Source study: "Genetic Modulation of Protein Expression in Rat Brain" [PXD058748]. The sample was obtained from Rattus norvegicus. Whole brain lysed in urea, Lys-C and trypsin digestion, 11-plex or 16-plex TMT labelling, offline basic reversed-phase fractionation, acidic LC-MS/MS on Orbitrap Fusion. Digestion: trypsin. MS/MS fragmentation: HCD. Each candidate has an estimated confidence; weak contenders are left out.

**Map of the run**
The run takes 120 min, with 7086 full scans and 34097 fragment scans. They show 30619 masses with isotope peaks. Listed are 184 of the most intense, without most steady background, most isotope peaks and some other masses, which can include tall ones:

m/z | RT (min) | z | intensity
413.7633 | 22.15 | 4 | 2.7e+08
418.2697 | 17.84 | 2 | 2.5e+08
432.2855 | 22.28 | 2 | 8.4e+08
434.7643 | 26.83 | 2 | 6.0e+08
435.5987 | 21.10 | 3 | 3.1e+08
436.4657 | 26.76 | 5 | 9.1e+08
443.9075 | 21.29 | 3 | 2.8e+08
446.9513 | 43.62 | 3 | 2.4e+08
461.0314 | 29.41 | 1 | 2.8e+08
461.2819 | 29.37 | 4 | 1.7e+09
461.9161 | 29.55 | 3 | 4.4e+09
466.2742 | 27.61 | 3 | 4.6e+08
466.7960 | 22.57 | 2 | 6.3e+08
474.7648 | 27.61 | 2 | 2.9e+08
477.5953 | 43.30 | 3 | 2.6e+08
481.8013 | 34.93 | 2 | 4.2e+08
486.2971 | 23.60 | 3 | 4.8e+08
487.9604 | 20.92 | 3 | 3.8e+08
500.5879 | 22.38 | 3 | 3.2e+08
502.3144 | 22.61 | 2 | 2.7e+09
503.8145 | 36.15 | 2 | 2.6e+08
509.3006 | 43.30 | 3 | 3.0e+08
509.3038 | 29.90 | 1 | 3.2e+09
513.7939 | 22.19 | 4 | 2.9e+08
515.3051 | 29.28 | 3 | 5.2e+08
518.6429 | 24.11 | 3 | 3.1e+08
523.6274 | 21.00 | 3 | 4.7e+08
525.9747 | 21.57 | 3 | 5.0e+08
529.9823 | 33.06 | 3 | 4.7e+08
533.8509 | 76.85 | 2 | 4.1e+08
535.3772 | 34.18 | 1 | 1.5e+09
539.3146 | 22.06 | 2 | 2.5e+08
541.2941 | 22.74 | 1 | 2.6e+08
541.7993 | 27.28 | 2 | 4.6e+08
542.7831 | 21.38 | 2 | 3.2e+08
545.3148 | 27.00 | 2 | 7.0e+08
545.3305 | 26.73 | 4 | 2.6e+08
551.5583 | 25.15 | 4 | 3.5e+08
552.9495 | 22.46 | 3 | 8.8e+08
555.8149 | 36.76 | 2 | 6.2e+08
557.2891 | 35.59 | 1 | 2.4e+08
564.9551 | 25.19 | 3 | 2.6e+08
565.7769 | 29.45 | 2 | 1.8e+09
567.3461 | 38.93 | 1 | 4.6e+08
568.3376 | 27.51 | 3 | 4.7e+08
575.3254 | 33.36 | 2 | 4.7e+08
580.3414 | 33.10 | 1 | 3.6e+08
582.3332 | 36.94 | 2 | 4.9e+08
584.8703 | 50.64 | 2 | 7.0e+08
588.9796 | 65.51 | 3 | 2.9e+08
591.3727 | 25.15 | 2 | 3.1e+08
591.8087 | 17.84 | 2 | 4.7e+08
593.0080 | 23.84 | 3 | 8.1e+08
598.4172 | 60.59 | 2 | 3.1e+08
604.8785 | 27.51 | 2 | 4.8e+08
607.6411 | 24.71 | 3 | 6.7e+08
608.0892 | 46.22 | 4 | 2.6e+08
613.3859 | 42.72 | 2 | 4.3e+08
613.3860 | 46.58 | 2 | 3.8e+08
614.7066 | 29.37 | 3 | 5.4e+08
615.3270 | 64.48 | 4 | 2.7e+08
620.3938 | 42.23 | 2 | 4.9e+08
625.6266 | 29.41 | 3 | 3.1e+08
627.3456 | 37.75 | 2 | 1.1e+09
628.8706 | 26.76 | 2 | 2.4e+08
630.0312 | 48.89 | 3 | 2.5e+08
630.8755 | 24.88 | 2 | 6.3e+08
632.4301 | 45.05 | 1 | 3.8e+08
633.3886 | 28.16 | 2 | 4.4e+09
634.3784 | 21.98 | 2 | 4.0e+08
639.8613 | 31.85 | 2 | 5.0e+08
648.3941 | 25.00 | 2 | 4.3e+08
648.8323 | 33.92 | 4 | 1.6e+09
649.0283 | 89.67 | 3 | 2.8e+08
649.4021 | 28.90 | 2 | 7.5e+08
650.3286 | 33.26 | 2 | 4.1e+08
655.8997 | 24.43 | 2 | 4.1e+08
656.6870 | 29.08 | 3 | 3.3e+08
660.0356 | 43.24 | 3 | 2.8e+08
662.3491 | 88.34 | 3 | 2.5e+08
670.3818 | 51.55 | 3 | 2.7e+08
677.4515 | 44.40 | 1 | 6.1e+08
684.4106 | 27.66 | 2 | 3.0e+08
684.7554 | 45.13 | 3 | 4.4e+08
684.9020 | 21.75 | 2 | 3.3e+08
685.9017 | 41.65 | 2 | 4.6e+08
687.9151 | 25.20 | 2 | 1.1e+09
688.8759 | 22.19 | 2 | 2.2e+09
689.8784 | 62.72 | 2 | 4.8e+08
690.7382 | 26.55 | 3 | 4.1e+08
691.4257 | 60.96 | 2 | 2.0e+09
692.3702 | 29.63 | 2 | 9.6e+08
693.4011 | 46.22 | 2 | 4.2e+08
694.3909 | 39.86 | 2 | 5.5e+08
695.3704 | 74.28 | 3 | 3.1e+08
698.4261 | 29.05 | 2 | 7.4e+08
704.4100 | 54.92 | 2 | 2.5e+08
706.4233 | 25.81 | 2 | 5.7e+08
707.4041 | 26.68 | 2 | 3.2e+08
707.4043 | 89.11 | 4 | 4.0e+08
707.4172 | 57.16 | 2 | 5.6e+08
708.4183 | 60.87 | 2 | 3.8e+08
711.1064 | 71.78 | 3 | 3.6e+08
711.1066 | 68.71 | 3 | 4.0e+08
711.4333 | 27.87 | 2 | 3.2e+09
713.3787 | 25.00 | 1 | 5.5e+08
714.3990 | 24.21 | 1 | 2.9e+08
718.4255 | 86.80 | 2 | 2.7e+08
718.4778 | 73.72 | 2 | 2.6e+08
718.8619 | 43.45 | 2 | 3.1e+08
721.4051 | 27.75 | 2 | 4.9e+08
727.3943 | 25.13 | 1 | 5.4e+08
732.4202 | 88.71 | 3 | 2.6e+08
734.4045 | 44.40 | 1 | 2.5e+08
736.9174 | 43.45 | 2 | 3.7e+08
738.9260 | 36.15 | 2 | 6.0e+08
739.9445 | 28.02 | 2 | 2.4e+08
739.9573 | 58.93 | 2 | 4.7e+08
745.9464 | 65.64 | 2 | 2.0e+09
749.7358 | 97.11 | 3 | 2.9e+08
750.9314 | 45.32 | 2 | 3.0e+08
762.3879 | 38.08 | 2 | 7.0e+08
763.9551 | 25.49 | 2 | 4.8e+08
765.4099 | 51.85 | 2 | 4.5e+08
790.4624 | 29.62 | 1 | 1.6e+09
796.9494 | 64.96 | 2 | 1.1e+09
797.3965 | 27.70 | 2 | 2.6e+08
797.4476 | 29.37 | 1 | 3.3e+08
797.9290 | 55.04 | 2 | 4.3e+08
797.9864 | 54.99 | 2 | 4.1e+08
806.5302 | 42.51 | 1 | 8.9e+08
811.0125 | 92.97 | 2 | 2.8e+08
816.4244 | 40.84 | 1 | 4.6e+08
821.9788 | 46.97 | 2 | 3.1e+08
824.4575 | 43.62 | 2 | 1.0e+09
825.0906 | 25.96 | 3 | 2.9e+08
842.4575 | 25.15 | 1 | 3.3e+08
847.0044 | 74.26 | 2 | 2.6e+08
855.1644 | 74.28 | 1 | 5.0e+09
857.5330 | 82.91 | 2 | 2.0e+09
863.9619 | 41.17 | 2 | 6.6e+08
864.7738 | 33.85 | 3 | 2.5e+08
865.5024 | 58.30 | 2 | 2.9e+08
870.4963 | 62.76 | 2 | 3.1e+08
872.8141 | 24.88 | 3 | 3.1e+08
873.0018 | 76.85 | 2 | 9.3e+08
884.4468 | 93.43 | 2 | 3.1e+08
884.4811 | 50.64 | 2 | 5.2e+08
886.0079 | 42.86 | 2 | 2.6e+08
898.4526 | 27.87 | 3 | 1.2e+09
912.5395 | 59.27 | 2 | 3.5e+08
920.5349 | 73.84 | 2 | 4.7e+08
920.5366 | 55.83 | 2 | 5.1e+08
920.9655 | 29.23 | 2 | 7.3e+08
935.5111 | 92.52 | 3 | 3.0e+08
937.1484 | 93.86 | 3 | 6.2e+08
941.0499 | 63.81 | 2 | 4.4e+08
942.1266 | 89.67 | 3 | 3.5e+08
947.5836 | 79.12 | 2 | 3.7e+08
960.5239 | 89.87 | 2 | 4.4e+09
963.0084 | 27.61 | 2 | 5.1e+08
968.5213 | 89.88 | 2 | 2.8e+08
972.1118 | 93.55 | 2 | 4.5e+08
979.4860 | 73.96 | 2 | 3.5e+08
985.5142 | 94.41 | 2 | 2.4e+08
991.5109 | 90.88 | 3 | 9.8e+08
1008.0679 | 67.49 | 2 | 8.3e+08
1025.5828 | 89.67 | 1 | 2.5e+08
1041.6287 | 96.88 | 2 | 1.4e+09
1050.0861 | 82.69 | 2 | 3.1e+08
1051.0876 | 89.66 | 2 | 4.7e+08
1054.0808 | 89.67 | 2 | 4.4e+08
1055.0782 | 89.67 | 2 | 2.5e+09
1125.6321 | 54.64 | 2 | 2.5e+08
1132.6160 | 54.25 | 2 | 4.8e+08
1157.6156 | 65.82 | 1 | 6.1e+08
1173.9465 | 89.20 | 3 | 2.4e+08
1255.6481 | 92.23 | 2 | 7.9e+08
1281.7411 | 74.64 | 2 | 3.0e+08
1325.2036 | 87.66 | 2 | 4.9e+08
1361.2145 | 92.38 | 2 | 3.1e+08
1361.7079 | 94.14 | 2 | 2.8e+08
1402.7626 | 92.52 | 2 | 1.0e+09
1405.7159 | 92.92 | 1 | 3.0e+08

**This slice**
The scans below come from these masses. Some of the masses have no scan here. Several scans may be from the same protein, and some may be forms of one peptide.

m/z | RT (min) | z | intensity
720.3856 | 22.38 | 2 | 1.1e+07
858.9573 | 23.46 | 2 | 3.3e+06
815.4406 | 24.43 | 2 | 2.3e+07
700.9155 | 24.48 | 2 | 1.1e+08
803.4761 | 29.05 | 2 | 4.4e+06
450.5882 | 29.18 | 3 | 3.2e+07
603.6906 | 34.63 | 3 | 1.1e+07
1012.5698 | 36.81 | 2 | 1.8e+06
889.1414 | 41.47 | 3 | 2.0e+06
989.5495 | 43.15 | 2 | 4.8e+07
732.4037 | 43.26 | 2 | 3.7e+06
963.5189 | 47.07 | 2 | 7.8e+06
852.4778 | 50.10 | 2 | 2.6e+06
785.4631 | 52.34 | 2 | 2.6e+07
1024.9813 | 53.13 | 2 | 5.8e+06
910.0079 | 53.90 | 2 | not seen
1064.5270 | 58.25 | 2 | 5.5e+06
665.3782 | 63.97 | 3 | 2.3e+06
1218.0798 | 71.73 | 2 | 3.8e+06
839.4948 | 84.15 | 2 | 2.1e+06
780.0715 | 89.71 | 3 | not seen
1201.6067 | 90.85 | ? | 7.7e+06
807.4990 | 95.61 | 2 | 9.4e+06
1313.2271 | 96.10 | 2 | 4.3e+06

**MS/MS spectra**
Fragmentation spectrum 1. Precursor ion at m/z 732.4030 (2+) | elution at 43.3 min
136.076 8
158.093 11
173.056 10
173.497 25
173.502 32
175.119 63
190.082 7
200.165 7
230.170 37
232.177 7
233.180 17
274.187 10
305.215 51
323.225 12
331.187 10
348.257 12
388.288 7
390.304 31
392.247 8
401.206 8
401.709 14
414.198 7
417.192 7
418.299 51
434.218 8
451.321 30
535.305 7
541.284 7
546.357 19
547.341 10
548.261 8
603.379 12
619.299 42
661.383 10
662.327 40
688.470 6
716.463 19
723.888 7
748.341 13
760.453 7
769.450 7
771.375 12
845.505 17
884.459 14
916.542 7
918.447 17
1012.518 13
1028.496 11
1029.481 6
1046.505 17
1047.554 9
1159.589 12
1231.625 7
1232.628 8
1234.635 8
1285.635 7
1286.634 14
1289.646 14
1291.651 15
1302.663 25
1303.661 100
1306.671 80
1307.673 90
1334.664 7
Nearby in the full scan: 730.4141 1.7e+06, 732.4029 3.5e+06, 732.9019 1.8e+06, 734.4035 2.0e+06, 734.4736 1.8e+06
Possible peptides:
  (tmtpro)-LQGLEANC(cam)VR (confident)
From: Pre-B-cell leukemia transcription factor-interacting protein 1 (Pbxip1, A2VD12)
Ion assignments: {"158.093": "y1-NH3", "175.119": "y1", "274.187": "y2", "305.215": "whole tag", "390.304": "a1", "417.192": "y3-NH3", "418.299": "b1", "434.218": "y3", "546.357": "b2", "548.261": "y4", "603.379": "b3", "619.299": "y5", "688.470": "a4", "716.463": "b4", "723.888": "precursor-NH3 2+", "748.341": "y6", "845.505": "b5", "916.542": "b6", "918.447": "y8", "1028.496": "y9-H2O", "1029.481": "y9-NH3", "1046.505": "y9"}

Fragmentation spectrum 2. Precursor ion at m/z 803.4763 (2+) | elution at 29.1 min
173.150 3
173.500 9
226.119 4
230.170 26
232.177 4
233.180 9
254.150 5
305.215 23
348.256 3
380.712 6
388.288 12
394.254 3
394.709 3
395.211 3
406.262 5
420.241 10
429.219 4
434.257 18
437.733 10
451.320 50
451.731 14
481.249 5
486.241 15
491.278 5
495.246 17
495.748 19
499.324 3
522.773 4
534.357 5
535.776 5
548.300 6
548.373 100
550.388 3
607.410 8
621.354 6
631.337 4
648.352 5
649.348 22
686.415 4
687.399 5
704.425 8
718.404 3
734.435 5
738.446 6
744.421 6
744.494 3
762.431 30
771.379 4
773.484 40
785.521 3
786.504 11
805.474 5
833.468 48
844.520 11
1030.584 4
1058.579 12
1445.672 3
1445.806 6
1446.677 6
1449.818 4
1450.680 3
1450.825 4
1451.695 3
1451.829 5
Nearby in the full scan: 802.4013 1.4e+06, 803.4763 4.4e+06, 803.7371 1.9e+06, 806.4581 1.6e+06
Possible peptides:
  (tmtpro)-EGGTLAPQPK(tmtpro) (confident)
From: Inactive rhomboid protein 1 (Rhbdf1, Q499S9)
Ion assignments: {"226.119": "internal-PQ", "305.215": "whole tag", "406.262": "a1", "434.257": "b1", "451.320": "y1", "491.278": "b2", "548.300": "b3", "548.373": "y2", "621.354": "a4", "631.337": "b4-H2O", "649.348": "b4", "734.435": "a5", "744.421": "b5-H2O", "762.431": "b5", "773.484": "y4", "805.474": "a6", "833.468": "b6", "844.520": "y5", "1030.584": "a8", "1058.579": "b8"}

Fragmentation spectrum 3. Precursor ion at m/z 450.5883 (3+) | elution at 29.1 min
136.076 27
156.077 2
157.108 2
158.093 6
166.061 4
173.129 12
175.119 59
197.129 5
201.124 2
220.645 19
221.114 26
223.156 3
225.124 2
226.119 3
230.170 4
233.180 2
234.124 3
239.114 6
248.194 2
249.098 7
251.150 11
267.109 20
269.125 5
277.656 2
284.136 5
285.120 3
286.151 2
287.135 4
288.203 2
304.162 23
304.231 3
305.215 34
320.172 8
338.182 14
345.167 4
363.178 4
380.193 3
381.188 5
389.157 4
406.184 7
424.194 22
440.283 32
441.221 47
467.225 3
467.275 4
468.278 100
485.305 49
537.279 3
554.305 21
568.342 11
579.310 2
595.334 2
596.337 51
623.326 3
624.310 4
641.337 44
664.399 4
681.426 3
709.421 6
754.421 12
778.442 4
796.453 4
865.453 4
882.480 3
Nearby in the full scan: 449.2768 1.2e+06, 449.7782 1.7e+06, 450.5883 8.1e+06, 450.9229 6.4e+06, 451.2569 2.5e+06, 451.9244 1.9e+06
Possible peptides:
  (tmtpro)-YQLSIHER (confident)
From: Sodium/potassium-transporting ATPase subunit alpha-2 (Atp1a2, P06686)
Ion assignments: {"136.076": "imm(Y)", "157.108": "y1-H2O", "158.093": "y1-NH3", "173.129": "internal-LS-CO", "175.119": "y1", "201.124": "internal-LS", "221.114": "y3 2+", "223.156": "internal-IH-CO", "239.114": "internal-HE-CO", "249.098": "internal-HE-H2O", "251.150": "internal-IH", "267.109": "internal-HE", "277.656": "y4 2+", "286.151": "y2-H2O", "287.135": "y2-NH3", "304.162": "y2", "305.215": "whole tag", "320.172": "internal-SIH-H2O", "338.182": "internal-SIH", "380.193": "internal-IHE", "424.194": "y3-NH3", "440.283": "a1", "441.221": "y3", "467.225": "internal-SIHE", "468.278": "b1", "537.279": "y4-NH3", "554.305": "y4", "568.342": "a2", "579.310": "b2-NH3", "596.337": "b2", "623.326": "y5-H2O", "624.310": "y5-NH3", "641.337": "y5", "681.426": "a3", "709.421": "b3", "754.421": "y6", "778.442": "b4-H2O", "796.453": "b4", "865.453": "y7-NH3", "882.480": "y7"}

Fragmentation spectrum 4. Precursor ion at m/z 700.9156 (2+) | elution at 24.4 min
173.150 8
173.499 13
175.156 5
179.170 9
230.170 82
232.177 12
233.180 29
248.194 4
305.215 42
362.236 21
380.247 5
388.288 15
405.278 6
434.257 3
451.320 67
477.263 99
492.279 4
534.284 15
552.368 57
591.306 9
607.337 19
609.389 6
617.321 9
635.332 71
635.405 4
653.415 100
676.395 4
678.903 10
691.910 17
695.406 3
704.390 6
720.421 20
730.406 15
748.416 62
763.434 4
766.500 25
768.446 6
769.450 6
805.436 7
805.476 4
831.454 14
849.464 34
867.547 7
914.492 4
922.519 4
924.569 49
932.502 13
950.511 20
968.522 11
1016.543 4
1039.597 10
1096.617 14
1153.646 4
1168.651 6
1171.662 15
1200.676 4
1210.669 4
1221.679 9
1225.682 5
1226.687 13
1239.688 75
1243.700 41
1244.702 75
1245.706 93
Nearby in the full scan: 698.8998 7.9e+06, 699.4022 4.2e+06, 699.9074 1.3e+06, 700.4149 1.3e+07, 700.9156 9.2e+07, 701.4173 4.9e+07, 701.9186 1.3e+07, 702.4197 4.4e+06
Possible peptides:
  (tmtpro)-ENSITTK(tmtpro) (tentative)
  (tmtpro)-ENSLTTK(tmtpro) (tentative)
Leucine and isoleucine cannot be told apart here.
From: Pre-mRNA-splicing factor SLU7 (Slu7, Q80ZG5)
Ion assignments, assuming the first: {"305.215": "whole tag", "434.257": "b1", "451.320": "y1", "552.368": "y2", "607.337": "a3", "617.321": "b3-H2O", "635.332": "b3", "635.405": "y3-H2O", "653.415": "y3", "691.910": "precursor-H2O 2+", "720.421": "a4", "730.406": "b4-H2O", "748.416": "b4", "766.500": "y4", "831.454": "b5-H2O", "849.464": "b5", "922.519": "a6", "932.502": "b6-H2O", "950.511": "b6"}

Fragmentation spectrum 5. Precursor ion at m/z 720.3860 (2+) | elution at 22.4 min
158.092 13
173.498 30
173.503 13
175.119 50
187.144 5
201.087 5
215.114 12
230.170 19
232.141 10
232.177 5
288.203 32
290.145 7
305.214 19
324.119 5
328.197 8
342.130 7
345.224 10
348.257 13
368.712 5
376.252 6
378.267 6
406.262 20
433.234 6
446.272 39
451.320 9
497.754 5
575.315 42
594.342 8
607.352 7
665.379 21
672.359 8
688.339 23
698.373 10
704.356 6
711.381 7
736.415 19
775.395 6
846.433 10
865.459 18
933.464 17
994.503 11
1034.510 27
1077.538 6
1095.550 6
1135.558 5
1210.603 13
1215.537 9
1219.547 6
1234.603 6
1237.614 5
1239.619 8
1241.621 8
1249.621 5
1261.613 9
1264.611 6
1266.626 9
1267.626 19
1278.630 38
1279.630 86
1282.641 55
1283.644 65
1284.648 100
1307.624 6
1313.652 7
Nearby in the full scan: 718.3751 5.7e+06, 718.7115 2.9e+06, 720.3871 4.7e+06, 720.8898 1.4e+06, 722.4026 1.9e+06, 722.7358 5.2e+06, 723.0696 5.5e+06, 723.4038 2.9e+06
Possible peptides:
  (tmtpro)-TTSAAEETIGR (confident)
From: A-kinase anchoring protein 9 (Akap9, A0A0G2K548)
Ion assignments: {"158.092": "y1-NH3", "175.119": "y1", "215.114": "y2-NH3", "232.141": "y2", "305.214": "whole tag", "328.197": "y3-NH3", "345.224": "y3", "378.267": "a1", "406.262": "b1", "446.272": "y4", "575.315": "y5", "594.342": "b3", "665.379": "b4", "704.356": "y6", "711.381": "precursor-H2O 2+", "736.415": "b5", "775.395": "y7", "846.433": "y8", "865.459": "b6", "933.464": "y9", "994.503": "b7", "1034.510": "y10", "1077.538": "b8-H2O", "1095.550": "b8"}

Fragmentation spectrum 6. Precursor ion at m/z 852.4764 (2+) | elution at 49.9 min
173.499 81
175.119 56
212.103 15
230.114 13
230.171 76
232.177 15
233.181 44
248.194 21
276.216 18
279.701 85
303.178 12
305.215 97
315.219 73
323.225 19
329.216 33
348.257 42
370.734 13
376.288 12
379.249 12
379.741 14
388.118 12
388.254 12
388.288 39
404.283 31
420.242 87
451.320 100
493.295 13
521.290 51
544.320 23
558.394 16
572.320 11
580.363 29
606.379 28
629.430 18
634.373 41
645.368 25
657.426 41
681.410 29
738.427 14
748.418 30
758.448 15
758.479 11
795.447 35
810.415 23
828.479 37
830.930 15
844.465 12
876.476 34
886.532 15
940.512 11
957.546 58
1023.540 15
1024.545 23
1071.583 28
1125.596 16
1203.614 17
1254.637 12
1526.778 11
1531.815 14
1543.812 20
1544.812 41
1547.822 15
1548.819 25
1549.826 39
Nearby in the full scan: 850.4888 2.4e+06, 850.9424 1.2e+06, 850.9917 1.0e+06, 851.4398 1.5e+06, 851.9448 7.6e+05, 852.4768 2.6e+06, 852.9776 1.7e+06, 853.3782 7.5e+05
Possible peptides:
  (tmtpro)-DTINQFTEK(tmtpro) (confident)
From: A-kinase anchoring protein 9 (Akap9, A0A0G2K548)
Ion assignments: {"305.215": "whole tag", "420.242": "b1", "451.320": "y1", "493.295": "a2", "521.290": "b2", "580.363": "y2", "606.379": "a3", "634.373": "b3", "681.410": "y3", "748.418": "b4", "828.479": "y4", "876.476": "b5", "1023.540": "b6"}

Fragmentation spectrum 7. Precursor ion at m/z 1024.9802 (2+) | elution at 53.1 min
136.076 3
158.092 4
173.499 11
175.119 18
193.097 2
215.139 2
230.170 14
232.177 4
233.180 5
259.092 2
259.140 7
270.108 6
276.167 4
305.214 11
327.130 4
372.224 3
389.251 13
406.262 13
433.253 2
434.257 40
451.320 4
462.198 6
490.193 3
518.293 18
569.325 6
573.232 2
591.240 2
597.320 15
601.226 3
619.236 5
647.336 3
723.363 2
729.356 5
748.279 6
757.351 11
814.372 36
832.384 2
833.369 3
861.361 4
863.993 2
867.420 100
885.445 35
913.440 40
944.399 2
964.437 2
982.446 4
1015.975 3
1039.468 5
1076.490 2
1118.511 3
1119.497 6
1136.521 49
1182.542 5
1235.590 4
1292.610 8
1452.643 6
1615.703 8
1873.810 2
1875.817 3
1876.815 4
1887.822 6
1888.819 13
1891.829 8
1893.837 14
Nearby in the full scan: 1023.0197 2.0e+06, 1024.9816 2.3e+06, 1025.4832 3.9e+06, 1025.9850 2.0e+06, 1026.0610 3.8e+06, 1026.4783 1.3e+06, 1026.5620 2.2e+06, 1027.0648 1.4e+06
Possible peptides:
  (tmtpro)-EYC(cam)GVPGDGYEELTR (confident)
From: Protein AMBP (Ambp, Q64240)
Ion assignments: {"136.076": "imm(Y)", "158.092": "y1-NH3", "175.119": "y1", "215.139": "internal-LT", "259.092": "internal-EE", "259.140": "y2-NH3", "270.108": "internal-PGD", "276.167": "y2", "305.214": "whole tag", "327.130": "internal-PGDG", "372.224": "y3-NH3", "389.251": "y3", "406.262": "a1", "434.257": "b1", "490.193": "internal-PGDGY", "518.293": "y4", "569.325": "a2", "597.320": "b2", "619.236": "internal-PGDGYE", "647.336": "y5", "729.356": "a3", "757.351": "b3", "814.372": "b4", "867.420": "y7", "885.445": "a5", "913.440": "b5", "964.437": "y8-H2O", "982.446": "y8", "1015.975": "precursor-H2O 2+", "1039.468": "y9", "1118.511": "y10-H2O", "1119.497": "y10-NH3", "1136.521": "y10", "1182.542": "b8", "1235.590": "y11", "1292.610": "y12", "1452.643": "y13", "1615.703": "y14"}

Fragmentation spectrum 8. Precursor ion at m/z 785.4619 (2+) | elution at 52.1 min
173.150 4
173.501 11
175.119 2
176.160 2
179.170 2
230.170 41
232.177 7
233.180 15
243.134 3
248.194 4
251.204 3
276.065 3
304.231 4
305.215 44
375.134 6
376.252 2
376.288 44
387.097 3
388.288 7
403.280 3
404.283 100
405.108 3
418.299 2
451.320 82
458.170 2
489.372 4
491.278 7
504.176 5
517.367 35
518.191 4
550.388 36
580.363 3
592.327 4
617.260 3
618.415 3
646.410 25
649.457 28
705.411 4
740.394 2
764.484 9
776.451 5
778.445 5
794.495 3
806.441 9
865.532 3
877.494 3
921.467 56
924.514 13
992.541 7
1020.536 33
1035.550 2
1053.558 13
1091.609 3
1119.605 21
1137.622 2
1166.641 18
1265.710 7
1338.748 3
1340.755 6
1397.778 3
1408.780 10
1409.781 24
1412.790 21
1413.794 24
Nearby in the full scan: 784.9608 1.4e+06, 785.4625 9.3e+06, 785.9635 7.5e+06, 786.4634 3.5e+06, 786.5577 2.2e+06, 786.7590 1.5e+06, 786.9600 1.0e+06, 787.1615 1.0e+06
Possible peptides:
  (tmtpro)-VIEC(cam)DVVK(tmtpro) (confident)
From: RNA-binding protein 14 (Rbm14, M0R9Q1)
Ion assignments: {"243.134": "internal-IE", "276.065": "internal-C(cam)D", "305.215": "whole tag", "375.134": "internal-C(cam)DV", "376.288": "a1", "387.097": "internal-EC(cam)D-H2O", "404.283": "b1", "405.108": "internal-EC(cam)D", "451.320": "y1", "489.372": "a2", "504.176": "internal-EC(cam)DV", "517.367": "b2", "518.191": "internal-IEC(cam)D", "550.388": "y2", "618.415": "a3", "646.410": "b3", "649.457": "y3", "764.484": "y4", "776.451": "precursor-H2O 2+", "778.445": "a4", "806.441": "b4", "921.467": "b5", "924.514": "y5", "992.541": "a6", "1020.536": "b6", "1035.550": "y6-H2O", "1053.558": "y6", "1091.609": "a7", "1119.605": "b7", "1166.641": "y7"}

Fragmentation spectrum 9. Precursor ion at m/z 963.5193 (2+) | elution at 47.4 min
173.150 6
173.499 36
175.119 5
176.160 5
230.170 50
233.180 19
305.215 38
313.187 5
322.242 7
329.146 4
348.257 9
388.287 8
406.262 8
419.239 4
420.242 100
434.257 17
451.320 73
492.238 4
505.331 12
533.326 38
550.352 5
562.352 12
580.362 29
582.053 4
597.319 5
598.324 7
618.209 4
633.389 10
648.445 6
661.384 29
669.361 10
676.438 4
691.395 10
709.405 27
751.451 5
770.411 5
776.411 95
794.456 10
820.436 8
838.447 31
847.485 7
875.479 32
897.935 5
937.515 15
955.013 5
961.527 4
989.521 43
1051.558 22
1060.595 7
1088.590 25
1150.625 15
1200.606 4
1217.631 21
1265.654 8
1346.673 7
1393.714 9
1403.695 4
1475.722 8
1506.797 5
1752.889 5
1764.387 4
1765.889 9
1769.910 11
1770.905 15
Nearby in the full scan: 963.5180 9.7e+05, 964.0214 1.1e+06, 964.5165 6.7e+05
Possible peptides:
  (tmtpro)-DIQDVNVEEEK(tmtpro) (confident)
From: Cytochrome b-245 chaperone 1 (Cybc1, Q6AYA6)
Ion assignments: {"305.215": "whole tag", "313.187": "internal-VNV", "329.146": "internal-DVN", "420.242": "b1", "451.320": "y1", "505.331": "a2", "533.326": "b2", "562.352": "y2-H2O", "580.362": "y2", "633.389": "a3", "661.384": "b3", "691.395": "y3-H2O", "709.405": "y3", "776.411": "b4", "820.436": "y4-H2O", "838.447": "y4", "847.485": "a5", "875.479": "b5", "937.515": "y5", "955.013": "precursor-NH3 2+", "961.527": "a6", "989.521": "b6", "1051.558": "y6", "1060.595": "a7", "1088.590": "b7", "1150.625": "y7", "1200.606": "b8-NH3", "1217.631": "b8", "1265.654": "y8", "1346.673": "b9", "1393.714": "y9", "1475.722": "b10", "1506.797": "y10"}

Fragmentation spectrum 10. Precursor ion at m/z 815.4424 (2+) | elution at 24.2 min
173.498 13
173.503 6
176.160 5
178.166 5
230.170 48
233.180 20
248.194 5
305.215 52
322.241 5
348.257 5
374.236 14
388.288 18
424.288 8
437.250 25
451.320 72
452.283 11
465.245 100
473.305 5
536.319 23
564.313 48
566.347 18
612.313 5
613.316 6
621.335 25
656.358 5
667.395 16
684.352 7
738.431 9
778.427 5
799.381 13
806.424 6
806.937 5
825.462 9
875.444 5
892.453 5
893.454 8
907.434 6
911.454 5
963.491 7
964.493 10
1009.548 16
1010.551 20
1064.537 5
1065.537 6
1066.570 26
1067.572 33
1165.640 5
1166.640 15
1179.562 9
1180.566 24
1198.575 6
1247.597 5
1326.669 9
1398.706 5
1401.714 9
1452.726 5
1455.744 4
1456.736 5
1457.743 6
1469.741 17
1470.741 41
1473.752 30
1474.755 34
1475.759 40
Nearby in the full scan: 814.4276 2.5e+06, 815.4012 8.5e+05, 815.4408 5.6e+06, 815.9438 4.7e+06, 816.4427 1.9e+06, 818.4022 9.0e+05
Possible peptides:
  (tmtpro)-C(cam)VGPSSATDK(tmtpro) (confident)
From: Thioredoxin-related transmembrane protein 1 (Tmx1, A0A8I6A1Z5)
Ion assignments: {"305.215": "whole tag", "437.250": "a1", "451.320": "y1", "465.245": "b1", "536.319": "a2", "564.313": "b2", "566.347": "y2", "621.335": "b3", "667.395": "y3", "738.431": "y4", "825.462": "y5", "892.453": "b6", "963.491": "b7", "1009.548": "y7", "1010.551": "y7 13C", "1064.537": "b8", "1066.570": "y8", "1067.572": "y8 13C", "1165.640": "y9", "1179.562": "b9"}

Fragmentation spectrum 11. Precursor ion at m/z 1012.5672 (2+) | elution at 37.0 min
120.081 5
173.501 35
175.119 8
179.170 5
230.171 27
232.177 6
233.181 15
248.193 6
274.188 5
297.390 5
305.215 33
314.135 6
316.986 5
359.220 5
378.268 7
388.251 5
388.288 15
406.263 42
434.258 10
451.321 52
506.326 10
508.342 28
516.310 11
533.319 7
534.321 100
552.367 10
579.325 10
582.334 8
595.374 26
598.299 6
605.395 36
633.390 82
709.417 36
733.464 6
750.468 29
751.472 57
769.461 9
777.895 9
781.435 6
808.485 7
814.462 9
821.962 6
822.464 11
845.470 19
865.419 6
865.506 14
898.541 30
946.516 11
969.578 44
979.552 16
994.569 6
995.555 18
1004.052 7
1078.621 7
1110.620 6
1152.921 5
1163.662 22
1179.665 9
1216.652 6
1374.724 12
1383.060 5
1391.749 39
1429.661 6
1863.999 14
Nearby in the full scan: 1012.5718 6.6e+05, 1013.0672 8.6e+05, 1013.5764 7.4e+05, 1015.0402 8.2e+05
Possible peptides:
  (tmtpro)-TQVPDTVNGVNSGK(tmtpro) (confident)
From: Ras-related protein Rab-27B (Rab27b, Q99P74)
Ion assignments: {"305.215": "whole tag", "314.135": "internal-PDT", "378.268": "a1", "406.263": "b1", "451.321": "y1", "506.326": "a2", "508.342": "y2", "516.310": "b2-H2O", "534.321": "b2", "595.374": "y3", "605.395": "a3", "633.390": "b3", "709.417": "y4", "808.485": "y5", "845.470": "b5", "865.506": "y6", "946.516": "b6", "979.552": "y7", "1004.052": "precursor-NH3 2+", "1078.621": "y8", "1179.665": "y9", "1216.652": "b9", "1374.724": "y11-NH3", "1391.749": "y11"}

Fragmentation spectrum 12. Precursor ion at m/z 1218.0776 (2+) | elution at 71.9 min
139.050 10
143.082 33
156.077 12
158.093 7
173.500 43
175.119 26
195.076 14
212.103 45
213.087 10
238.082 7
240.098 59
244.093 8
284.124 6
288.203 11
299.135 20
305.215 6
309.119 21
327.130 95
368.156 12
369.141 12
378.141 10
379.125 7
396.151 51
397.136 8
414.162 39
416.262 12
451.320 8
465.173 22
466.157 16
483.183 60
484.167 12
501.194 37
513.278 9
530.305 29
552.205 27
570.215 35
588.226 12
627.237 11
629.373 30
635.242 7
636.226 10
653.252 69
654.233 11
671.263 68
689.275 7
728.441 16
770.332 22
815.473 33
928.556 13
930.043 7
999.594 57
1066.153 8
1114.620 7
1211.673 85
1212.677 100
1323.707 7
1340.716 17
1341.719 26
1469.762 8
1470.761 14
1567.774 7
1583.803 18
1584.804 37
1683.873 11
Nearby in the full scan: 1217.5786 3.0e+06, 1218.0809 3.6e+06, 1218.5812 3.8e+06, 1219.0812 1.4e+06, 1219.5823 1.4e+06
Possible peptides:
  (ac)-M(ox)NSSSSTVNEEPDALSVVNQLR (fairly confident)
From: Armadillo repeat-containing protein 1 (Armc1, A0A9K3Y717)
Ion assignments: {"158.093": "y1-NH3", "175.119": "y1", "240.098": "b2-CH4SO", "284.124": "internal-PDA", "288.203": "y2", "327.130": "b3-CH4SO", "414.162": "b4-CH4SO", "416.262": "y3", "501.194": "b5-CH4SO", "513.278": "y4-NH3", "530.305": "y4", "588.226": "b6-CH4SO", "629.373": "y5", "689.275": "b7-CH4SO", "728.441": "y6", "815.473": "y7", "928.556": "y8", "999.594": "y9", "1114.620": "y10", "1211.673": "y11", "1212.677": "y11 13C", "1340.716": "y12", "1341.719": "y12 13C", "1469.762": "y13", "1470.761": "y13 13C", "1583.803": "y14"}

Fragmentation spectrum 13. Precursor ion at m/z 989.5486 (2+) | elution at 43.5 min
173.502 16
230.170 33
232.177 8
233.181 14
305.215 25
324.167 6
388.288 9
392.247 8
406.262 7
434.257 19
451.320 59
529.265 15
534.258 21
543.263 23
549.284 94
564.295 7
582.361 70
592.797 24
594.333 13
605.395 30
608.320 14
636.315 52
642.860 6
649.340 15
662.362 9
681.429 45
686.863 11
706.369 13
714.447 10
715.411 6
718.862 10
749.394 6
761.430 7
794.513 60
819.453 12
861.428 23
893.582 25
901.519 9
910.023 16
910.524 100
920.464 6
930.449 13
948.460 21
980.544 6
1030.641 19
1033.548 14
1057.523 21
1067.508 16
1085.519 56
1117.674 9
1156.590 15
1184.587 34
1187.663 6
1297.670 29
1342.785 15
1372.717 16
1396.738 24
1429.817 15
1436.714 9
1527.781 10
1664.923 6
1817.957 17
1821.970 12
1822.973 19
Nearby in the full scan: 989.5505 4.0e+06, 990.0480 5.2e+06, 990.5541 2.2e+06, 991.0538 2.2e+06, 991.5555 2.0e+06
Possible peptides:
  (tmtpro)-EDSPQSHVLVMK(tmtpro) (confident)
From: Sodium/potassium-transporting ATPase subunit alpha-2 (Atp1a2, P06686)
Ion assignments: {"305.215": "whole tag", "324.167": "internal-SHV", "406.262": "a1", "434.257": "b1", "451.320": "y1", "534.258": "b7-H2O 2+", "543.263": "b7 2+", "549.284": "b2", "582.361": "y2", "592.797": "b8 2+", "608.320": "a3", "636.315": "b3", "649.340": "b9 2+", "662.362": "internal-PQSHVL", "681.429": "y3", "715.411": "y10 2+", "794.513": "y4", "861.428": "b5", "893.582": "y5", "920.464": "a6", "930.449": "b6-H2O", "948.460": "b6", "980.544": "precursor-H2O 2+", "1030.641": "y6", "1057.523": "a7", "1067.508": "b7-H2O", "1085.519": "b7", "1117.674": "y7", "1156.590": "a8", "1184.587": "b8", "1297.670": "b9", "1342.785": "y9", "1396.738": "b10", "1429.817": "y10", "1527.781": "b11"}

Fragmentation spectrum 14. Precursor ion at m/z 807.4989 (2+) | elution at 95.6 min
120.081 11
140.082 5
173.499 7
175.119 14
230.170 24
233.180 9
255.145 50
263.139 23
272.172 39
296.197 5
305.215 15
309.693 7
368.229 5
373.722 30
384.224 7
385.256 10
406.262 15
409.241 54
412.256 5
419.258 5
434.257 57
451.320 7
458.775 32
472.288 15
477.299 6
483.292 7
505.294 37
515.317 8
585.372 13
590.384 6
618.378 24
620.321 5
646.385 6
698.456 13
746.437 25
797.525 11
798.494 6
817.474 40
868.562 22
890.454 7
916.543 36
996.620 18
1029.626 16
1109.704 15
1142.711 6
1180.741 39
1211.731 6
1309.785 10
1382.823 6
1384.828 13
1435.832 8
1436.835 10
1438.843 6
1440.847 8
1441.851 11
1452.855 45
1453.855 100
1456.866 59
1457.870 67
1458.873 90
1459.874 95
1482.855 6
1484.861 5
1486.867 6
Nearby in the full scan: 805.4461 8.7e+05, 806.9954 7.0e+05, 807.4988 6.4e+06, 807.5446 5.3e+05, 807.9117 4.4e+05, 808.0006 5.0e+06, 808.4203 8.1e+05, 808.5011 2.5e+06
Possible peptides:
  (tmtpro)-EALQAVILSLPR (confident)
From: IQ motif and SEC7 domain-containing protein 3 (Iqsec3, Q76M68)
Ion assignments: {"175.119": "y1", "255.145": "y2-NH3", "272.172": "y2", "305.215": "whole tag", "368.229": "y3-NH3", "384.224": "internal-ALQA", "385.256": "y3", "406.262": "a1", "412.256": "internal-LQAV", "434.257": "b1", "472.288": "y4", "477.299": "a2", "505.294": "b2", "585.372": "y5", "590.384": "a3", "618.378": "b3", "698.456": "y6", "746.437": "b4", "797.525": "y7", "798.494": "precursor-H2O 2+", "817.474": "b5", "868.562": "y8", "916.543": "b6", "996.620": "y9", "1029.626": "b7", "1109.704": "y10", "1142.711": "b8", "1180.741": "y11", "1211.731": "b9-H2O"}

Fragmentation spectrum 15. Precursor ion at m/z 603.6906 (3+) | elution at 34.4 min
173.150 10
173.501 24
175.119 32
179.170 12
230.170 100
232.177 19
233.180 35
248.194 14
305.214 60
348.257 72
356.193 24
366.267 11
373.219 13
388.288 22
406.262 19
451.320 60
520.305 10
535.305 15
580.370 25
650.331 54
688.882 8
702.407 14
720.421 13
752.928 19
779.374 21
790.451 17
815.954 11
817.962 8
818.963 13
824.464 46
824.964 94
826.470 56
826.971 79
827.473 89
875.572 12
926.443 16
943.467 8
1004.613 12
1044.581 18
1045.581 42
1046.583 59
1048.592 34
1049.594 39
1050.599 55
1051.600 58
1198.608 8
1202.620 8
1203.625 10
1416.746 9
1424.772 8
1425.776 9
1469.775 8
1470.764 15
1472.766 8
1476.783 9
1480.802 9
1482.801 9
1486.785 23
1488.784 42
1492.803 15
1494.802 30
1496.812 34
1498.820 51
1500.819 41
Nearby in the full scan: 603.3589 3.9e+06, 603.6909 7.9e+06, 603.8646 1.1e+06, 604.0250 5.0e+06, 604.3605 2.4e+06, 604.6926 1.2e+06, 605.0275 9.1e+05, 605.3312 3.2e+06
Possible peptides:
  (tmtpro)-TEDEFK(tmtpro)K(tmtpro) (fairly confident)
From: Protein disulfide-isomerase A3 (Pdia3, P11598)
Ion assignments: {"305.214": "whole tag", "406.262": "b1", "451.320": "y1", "535.305": "b2", "580.370": "y4 2+", "650.331": "b3", "702.407": "y6 2+", "779.374": "b4", "926.443": "b5"}

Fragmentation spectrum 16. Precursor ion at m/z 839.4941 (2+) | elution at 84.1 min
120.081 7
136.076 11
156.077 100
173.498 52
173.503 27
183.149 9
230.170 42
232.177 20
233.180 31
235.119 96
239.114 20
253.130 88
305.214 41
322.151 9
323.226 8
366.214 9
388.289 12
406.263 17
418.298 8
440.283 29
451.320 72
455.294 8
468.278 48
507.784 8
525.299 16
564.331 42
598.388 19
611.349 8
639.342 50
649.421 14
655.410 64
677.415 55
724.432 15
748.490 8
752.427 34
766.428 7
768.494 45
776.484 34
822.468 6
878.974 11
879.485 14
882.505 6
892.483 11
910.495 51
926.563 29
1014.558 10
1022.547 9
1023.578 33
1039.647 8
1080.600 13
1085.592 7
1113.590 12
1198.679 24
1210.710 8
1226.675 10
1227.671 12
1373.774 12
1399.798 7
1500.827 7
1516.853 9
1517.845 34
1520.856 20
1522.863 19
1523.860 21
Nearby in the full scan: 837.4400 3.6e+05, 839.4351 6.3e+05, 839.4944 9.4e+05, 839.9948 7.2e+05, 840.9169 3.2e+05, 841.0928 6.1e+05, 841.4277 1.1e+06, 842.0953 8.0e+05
Possible peptides:
  (tmtpro)-YGNLSALGFK(tmtpro) (confident)
From: Long-chain-fatty-acid--CoA ligase ACSBG1 (Acsbg1, Q924N5)
Ion assignments: {"120.081": "imm(F)", "136.076": "imm(Y)", "305.214": "whole tag", "440.283": "a1", "451.320": "y1", "468.278": "b1", "525.299": "b2", "598.388": "y2", "611.349": "a3", "639.342": "b3", "655.410": "y3", "724.432": "a4", "752.427": "b4", "768.494": "y4", "882.505": "a6", "892.483": "b6-H2O", "910.495": "b6", "926.563": "y6", "1023.578": "b7", "1039.647": "y7", "1080.600": "b8", "1210.710": "y9", "1227.671": "b9"}

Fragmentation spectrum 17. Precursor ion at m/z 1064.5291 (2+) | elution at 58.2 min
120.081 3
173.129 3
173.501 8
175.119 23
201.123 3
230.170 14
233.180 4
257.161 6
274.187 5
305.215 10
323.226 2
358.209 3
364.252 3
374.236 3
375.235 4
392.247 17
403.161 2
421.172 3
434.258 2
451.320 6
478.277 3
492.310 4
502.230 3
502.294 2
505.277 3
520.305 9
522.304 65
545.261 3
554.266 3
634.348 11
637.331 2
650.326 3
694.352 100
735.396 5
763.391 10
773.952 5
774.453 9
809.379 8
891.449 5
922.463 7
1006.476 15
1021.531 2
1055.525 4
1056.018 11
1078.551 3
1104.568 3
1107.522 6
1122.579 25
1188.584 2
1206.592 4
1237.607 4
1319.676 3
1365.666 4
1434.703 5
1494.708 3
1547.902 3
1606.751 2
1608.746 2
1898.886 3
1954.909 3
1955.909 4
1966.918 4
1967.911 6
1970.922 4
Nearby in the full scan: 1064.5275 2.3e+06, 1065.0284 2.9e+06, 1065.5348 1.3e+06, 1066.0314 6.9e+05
Possible peptides:
  (tmtpro)-SQNEQDTVLDGDFTVR (confident)
From: Inter alpha-trypsin inhibitor, heavy chain 4 (Itih4, F7EYF5)
Ion assignments: {"120.081": "imm(F)", "173.129": "internal-TV-CO", "175.119": "y1", "201.123": "internal-TV", "257.161": "y2-NH3", "274.187": "y2", "305.215": "whole tag", "358.209": "y3-NH3", "364.252": "a1", "375.235": "y3", "392.247": "b1", "421.172": "internal-GDFT", "492.310": "a2", "502.294": "b2-H2O", "505.277": "y4-NH3", "520.305": "b2", "522.304": "y4", "634.348": "b3", "637.331": "y5", "694.352": "y6", "735.396": "a4", "763.391": "b4", "809.379": "y7", "891.449": "b5", "922.463": "y8", "1006.476": "b6", "1021.531": "y9", "1055.525": "precursor-H2O 2+", "1056.018": "precursor-NH3 2+", "1104.568": "y10-H2O", "1107.522": "b7", "1122.579": "y10", "1188.584": "b8-H2O", "1206.592": "b8", "1237.607": "y11", "1319.676": "b9", "1365.666": "y12", "1434.703": "b10", "1494.708": "y13", "1606.751": "b12", "1608.746": "y14"}

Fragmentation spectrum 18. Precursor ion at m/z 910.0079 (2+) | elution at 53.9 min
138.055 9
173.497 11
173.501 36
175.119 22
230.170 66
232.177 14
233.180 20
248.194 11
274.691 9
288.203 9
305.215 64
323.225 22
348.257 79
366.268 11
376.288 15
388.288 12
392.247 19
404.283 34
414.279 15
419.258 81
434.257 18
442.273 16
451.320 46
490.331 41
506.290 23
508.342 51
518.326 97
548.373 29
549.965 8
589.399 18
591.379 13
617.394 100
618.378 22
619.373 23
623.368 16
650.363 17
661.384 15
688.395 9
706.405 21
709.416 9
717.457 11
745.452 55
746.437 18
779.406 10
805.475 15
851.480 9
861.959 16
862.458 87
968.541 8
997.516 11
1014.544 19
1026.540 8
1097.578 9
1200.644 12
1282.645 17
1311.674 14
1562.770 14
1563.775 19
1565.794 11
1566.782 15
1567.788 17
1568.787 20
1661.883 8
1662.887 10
Possible peptides:
  (tmtpro)-SNISVYEVDGK(tmtpro) (confident)
From: Histone acetyltransferase KAT8 (Kat8, Q5XI06)
Ion assignments: {"305.215": "whole tag", "392.247": "b1", "451.320": "y1", "490.331": "y2-H2O", "506.290": "b2", "508.342": "y2", "591.379": "a3", "619.373": "b3", "623.368": "y3", "688.395": "b4-H2O", "706.405": "b4", "805.475": "b5", "851.480": "y5", "968.541": "b6", "997.516": "y6-NH3", "1014.544": "y6", "1097.578": "b7", "1200.644": "y8", "1311.674": "b9"}

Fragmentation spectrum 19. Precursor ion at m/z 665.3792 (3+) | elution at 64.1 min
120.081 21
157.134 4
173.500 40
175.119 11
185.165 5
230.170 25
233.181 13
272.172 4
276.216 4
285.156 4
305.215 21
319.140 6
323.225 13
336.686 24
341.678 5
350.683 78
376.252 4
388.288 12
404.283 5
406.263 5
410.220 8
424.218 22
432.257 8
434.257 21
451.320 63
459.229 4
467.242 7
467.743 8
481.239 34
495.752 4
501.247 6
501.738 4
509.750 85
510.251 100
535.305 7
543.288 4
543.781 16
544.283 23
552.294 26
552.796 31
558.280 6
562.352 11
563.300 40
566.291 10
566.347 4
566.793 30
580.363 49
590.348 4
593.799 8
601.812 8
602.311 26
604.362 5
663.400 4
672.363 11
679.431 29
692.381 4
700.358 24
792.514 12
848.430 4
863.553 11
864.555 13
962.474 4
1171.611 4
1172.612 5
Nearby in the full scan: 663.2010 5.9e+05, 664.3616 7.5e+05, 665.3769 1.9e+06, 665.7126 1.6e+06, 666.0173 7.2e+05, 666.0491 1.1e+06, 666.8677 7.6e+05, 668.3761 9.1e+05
Possible peptides:
  (tmtpro)-EEHFNGIALVEK(tmtpro) (confident)
From: Aldo-keto reductase family 7 member A3 (Akr7a3, P38918)
Ion assignments: {"120.081": "imm(F)", "285.156": "internal-NGI", "305.215": "whole tag", "319.140": "internal-FNG", "341.678": "b3-H2O 2+", "350.683": "b3 2+", "406.263": "a1", "424.218": "b4 2+", "434.257": "b1", "451.320": "y1", "481.239": "b5 2+", "509.750": "b6 2+", "510.251": "b6 2+ 13C", "535.305": "a2", "562.352": "y2-H2O", "563.300": "b2", "566.291": "b7 2+", "580.363": "y2", "601.812": "b8 2+", "672.363": "a3", "679.431": "y3", "700.358": "b3", "792.514": "y4", "863.553": "y5"}

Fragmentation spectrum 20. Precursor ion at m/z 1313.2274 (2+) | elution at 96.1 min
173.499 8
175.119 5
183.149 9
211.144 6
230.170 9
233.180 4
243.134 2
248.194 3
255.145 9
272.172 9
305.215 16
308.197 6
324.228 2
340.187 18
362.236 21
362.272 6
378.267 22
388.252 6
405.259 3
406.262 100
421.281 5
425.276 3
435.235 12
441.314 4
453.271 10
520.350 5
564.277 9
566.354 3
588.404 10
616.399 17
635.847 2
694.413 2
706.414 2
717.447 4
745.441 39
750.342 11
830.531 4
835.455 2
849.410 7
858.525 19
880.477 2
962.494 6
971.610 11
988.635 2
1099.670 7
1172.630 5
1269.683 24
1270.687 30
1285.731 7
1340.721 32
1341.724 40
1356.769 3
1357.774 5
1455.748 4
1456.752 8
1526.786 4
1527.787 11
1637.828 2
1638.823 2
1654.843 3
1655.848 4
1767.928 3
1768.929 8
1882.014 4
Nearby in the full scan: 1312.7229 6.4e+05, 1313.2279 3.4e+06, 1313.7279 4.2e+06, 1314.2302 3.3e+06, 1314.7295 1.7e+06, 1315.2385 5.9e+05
Possible peptides:
  (tmtpro)-TPIEILQADAPPIIVGEEYPR (confident)
From: ubiquitinyl hydrolase 1 (Otud6b, A0A1W2Q6D9)
Ion assignments: {"175.119": "y1", "183.149": "internal-PI-CO", "211.144": "internal-PI", "243.134": "internal-IE", "255.145": "y2-NH3", "272.172": "y2", "305.215": "whole tag", "308.197": "internal-PPI", "324.228": "internal-PII", "340.187": "internal-PIE", "378.267": "a1", "406.262": "b1", "421.281": "internal-PPII", "435.235": "y3", "453.271": "internal-PIEI", "520.350": "internal-PPIIV", "564.277": "y4", "566.354": "internal-PIEIL", "588.404": "a3", "616.399": "b3", "694.413": "internal-PIEILQ", "717.447": "a4", "745.441": "b4", "750.342": "y6", "830.531": "a5", "849.410": "y7", "858.525": "b5", "962.494": "y8", "971.610": "b6", "1099.670": "b7", "1172.630": "y10", "1269.683": "y11", "1270.687": "y11 13C", "1285.731": "b9", "1340.721": "y12", "1341.724": "y12 13C", "1356.769": "b10", "1357.774": "b10 13C", "1455.748": "y13", "1526.786": "y14", "1637.828": "y15-NH3", "1638.823": "y15-NH3 13C", "1654.843": "y15", "1655.848": "y15 13C", "1767.928": "y16"}

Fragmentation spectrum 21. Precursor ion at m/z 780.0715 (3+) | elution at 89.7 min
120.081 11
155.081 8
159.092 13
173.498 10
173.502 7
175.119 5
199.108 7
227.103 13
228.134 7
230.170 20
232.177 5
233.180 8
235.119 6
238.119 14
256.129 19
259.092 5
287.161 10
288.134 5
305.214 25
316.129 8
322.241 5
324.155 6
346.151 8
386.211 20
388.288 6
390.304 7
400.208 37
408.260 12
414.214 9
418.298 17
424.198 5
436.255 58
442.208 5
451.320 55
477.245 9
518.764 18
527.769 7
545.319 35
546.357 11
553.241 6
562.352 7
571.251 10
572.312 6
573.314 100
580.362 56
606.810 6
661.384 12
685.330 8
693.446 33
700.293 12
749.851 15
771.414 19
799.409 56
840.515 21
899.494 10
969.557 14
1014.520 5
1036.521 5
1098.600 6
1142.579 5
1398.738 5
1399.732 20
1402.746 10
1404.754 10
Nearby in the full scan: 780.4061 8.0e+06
Possible peptides:
  (tmtpro)-MHPEPGTWEEFLEK(tmtpro) (confident)
From: Sulfotransferase 1 family member D1 (Sult1d1, G3V9R3)
Ion assignments: {"120.081": "imm(F)", "155.081": "internal-PG", "159.092": "imm(W)", "199.108": "internal-PE-CO", "227.103": "internal-PE", "235.119": "internal-HP", "238.119": "internal-PGT-H2O", "256.129": "internal-PGT", "259.092": "internal-EE", "287.161": "b2 2+", "288.134": "internal-TW", "305.214": "whole tag", "316.129": "internal-WE", "324.155": "internal-PEP", "400.208": "b4 2+", "408.260": "a1", "436.255": "b1", "442.208": "internal-PGTW", "451.320": "y1", "477.245": "b6 2+", "518.764": "b7-H2O 2+", "527.769": "b7 2+", "545.319": "a2", "562.352": "y2-H2O", "571.251": "internal-PGTWE", "573.314": "b2", "580.362": "y2", "685.330": "b9 2+", "693.446": "y3", "700.293": "internal-PGTWEE", "749.851": "b10 2+", "771.414": "a4", "799.409": "b4", "840.515": "y4", "969.557": "y5", "1036.521": "b7-H2O", "1098.600": "y6"}

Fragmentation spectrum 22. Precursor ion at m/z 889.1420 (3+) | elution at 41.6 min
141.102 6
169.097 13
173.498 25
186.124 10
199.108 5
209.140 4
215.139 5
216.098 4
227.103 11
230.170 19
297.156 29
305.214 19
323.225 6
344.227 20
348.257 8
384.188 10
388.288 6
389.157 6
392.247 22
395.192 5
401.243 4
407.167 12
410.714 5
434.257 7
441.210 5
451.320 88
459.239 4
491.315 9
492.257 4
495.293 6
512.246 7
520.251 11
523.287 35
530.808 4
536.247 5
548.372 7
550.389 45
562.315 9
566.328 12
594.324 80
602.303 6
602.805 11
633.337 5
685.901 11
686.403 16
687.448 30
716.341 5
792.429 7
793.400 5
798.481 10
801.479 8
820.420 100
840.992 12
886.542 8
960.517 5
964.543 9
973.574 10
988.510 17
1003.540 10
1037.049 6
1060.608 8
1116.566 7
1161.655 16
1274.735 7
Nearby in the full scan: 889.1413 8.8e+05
Possible peptides:
  (tmtpro)-SMAPEPAQSSTITSSAQHVK(tmtpro) (confident)
From: Similar to CG31653-PA, isoform CRA_a (Bltp3b, A6IFS5)
Ion assignments: {"141.102": "internal-AP-CO", "169.097": "internal-AP", "199.108": "internal-PE-CO", "215.139": "internal-TI", "216.098": "internal-QS", "227.103": "internal-PE", "297.156": "internal-PAQ", "305.214": "whole tag", "344.227": "y3 2+", "384.188": "internal-PAQS", "392.247": "b1", "395.192": "internal-APEP", "451.320": "y1", "495.293": "a2", "523.287": "b2", "530.808": "y7 2+", "550.389": "y2", "566.328": "a3", "594.324": "b3", "687.448": "y3", "792.429": "a5", "798.481": "y4-NH3", "820.420": "b5", "886.542": "y5", "960.517": "a7", "973.574": "y6", "988.510": "b7", "1060.608": "y7", "1116.566": "b8", "1161.655": "y8", "1274.735": "y9"}

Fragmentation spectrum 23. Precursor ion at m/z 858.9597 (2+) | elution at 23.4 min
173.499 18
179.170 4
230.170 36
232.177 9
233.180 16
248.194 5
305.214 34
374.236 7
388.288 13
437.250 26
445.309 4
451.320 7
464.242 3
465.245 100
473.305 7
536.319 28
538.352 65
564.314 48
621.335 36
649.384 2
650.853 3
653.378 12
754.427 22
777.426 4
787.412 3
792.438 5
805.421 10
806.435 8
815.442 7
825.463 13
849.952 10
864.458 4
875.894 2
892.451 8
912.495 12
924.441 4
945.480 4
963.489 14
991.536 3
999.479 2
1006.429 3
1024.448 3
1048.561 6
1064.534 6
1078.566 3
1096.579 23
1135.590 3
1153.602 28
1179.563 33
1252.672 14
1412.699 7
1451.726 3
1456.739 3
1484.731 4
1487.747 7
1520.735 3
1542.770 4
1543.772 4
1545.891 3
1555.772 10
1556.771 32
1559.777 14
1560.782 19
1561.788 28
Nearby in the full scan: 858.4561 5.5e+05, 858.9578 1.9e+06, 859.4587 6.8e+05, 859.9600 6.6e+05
Against scan 10, the neutral mass is about 87.03 Da heavier. Recurring here: that scan's b1, b2, b3, b6, b7, b8 and b9. Shifted by that mass: scan 10's y1 to 538.352 (y2 here), y2 to 653.378 (y3 here), y3 to 754.427 (y4 here), y4 to 825.463 (y5 here), y5 to 912.495 (y6 here).
Possible peptides:
  (tmtpro)-C(cam)VGPSSATDK(tmtpro)S (confident)
From: Thioredoxin-related transmembrane protein 1 (Tmx1, A0A8I6A1Z5)
Ion assignments: {"305.214": "whole tag", "437.250": "a1", "465.245": "b1", "536.319": "a2", "538.352": "y2", "564.314": "b2", "621.335": "b3", "649.384": "internal-TDK(tmtpro)", "653.378": "y3", "754.427": "y4", "777.426": "a5", "787.412": "b5-H2O", "805.421": "b5", "806.435": "b10 2+", "825.463": "y5", "849.952": "precursor-H2O 2+", "864.458": "a6", "892.451": "b6", "912.495": "y6", "945.480": "b7-H2O", "963.489": "b7", "1064.534": "b8", "1078.566": "y8-H2O", "1096.579": "y8", "1135.590": "y9-H2O", "1153.602": "y9", "1179.563": "b9", "1252.672": "y10"}

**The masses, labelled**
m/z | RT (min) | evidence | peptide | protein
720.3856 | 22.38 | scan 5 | (tmtpro)-TTSAAEETIGR | Akap9
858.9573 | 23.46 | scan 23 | (tmtpro)-C(cam)VGPSSATDK(tmtpro)S | Tmx1
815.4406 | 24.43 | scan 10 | (tmtpro)-C(cam)VGPSSATDK(tmtpro) | Tmx1
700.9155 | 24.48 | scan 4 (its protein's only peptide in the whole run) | (tmtpro)-ENSITTK(tmtpro) (I or L uncertain) | Slu7 (rests on one peptide)
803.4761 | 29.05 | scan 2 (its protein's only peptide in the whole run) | (tmtpro)-EGGTLAPQPK(tmtpro) | Rhbdf1 (rests on one peptide)
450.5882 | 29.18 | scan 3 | (tmtpro)-YQLSIHER | Atp1a2
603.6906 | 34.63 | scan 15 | (tmtpro)-TEDEFK(tmtpro)K(tmtpro) | Pdia3
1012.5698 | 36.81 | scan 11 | (tmtpro)-TQVPDTVNGVNSGK(tmtpro) | Rab27b
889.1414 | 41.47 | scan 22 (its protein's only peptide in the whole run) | (tmtpro)-SMAPEPAQSSTITSSAQHVK(tmtpro) | Bltp3b (rests on one peptide)
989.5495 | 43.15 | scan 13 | (tmtpro)-EDSPQSHVLVMK(tmtpro) | Atp1a2
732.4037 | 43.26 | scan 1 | (tmtpro)-LQGLEANC(cam)VR | Pbxip1
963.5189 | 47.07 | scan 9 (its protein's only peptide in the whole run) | (tmtpro)-DIQDVNVEEEK(tmtpro) | Cybc1 (rests on one peptide)
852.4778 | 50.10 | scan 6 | (tmtpro)-DTINQFTEK(tmtpro) | Akap9
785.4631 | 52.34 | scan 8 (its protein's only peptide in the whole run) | (tmtpro)-VIEC(cam)DVVK(tmtpro) | Rbm14 (rests on one peptide)
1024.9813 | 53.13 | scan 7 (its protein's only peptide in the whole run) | (tmtpro)-EYC(cam)GVPGDGYEELTR | Ambp (rests on one peptide)
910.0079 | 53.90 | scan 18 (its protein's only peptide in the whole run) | (tmtpro)-SNISVYEVDGK(tmtpro) | Kat8 (rests on one peptide)
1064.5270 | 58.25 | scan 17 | (tmtpro)-SQNEQDTVLDGDFTVR | Itih4
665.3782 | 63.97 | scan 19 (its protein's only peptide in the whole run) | (tmtpro)-EEHFNGIALVEK(tmtpro) | Akr7a3 (rests on one peptide)
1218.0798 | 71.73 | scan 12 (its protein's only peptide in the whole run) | (ac)-M(ox)NSSSSTVNEEPDALSVVNQLR | Armc1 (rests on one peptide)
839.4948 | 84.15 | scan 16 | (tmtpro)-YGNLSALGFK(tmtpro) | Acsbg1
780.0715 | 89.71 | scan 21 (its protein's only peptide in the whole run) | (tmtpro)-MHPEPGTWEEFLEK(tmtpro) | Sult1d1 (rests on one peptide)
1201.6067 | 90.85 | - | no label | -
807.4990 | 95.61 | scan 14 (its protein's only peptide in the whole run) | (tmtpro)-EALQAVILSLPR | Iqsec3 (rests on one peptide)
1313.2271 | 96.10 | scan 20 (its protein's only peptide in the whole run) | (tmtpro)-TPIEILQADAPPIIVGEEYPR | Otud6b (rests on one peptide)

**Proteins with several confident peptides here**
- Scans 3 and 13: 2 peptides of Sodium/potassium-transporting ATPase subunit alpha-2 (Atp1a2, P06686). These scans cover residues 486-505 of its 1020 residues.
- Scans 5 and 6: 2 peptides of A-kinase anchoring protein 9 (Akap9, A0A0G2K548). These scans cover residues 1694-1704 and 2770-2778 of its 3847 residues.
- Scans 10 and 23: 2 peptides of Thioredoxin-related transmembrane protein 1 (Tmx1, A0A8I6A1Z5). These scans cover residues 338-348 of its 348 residues.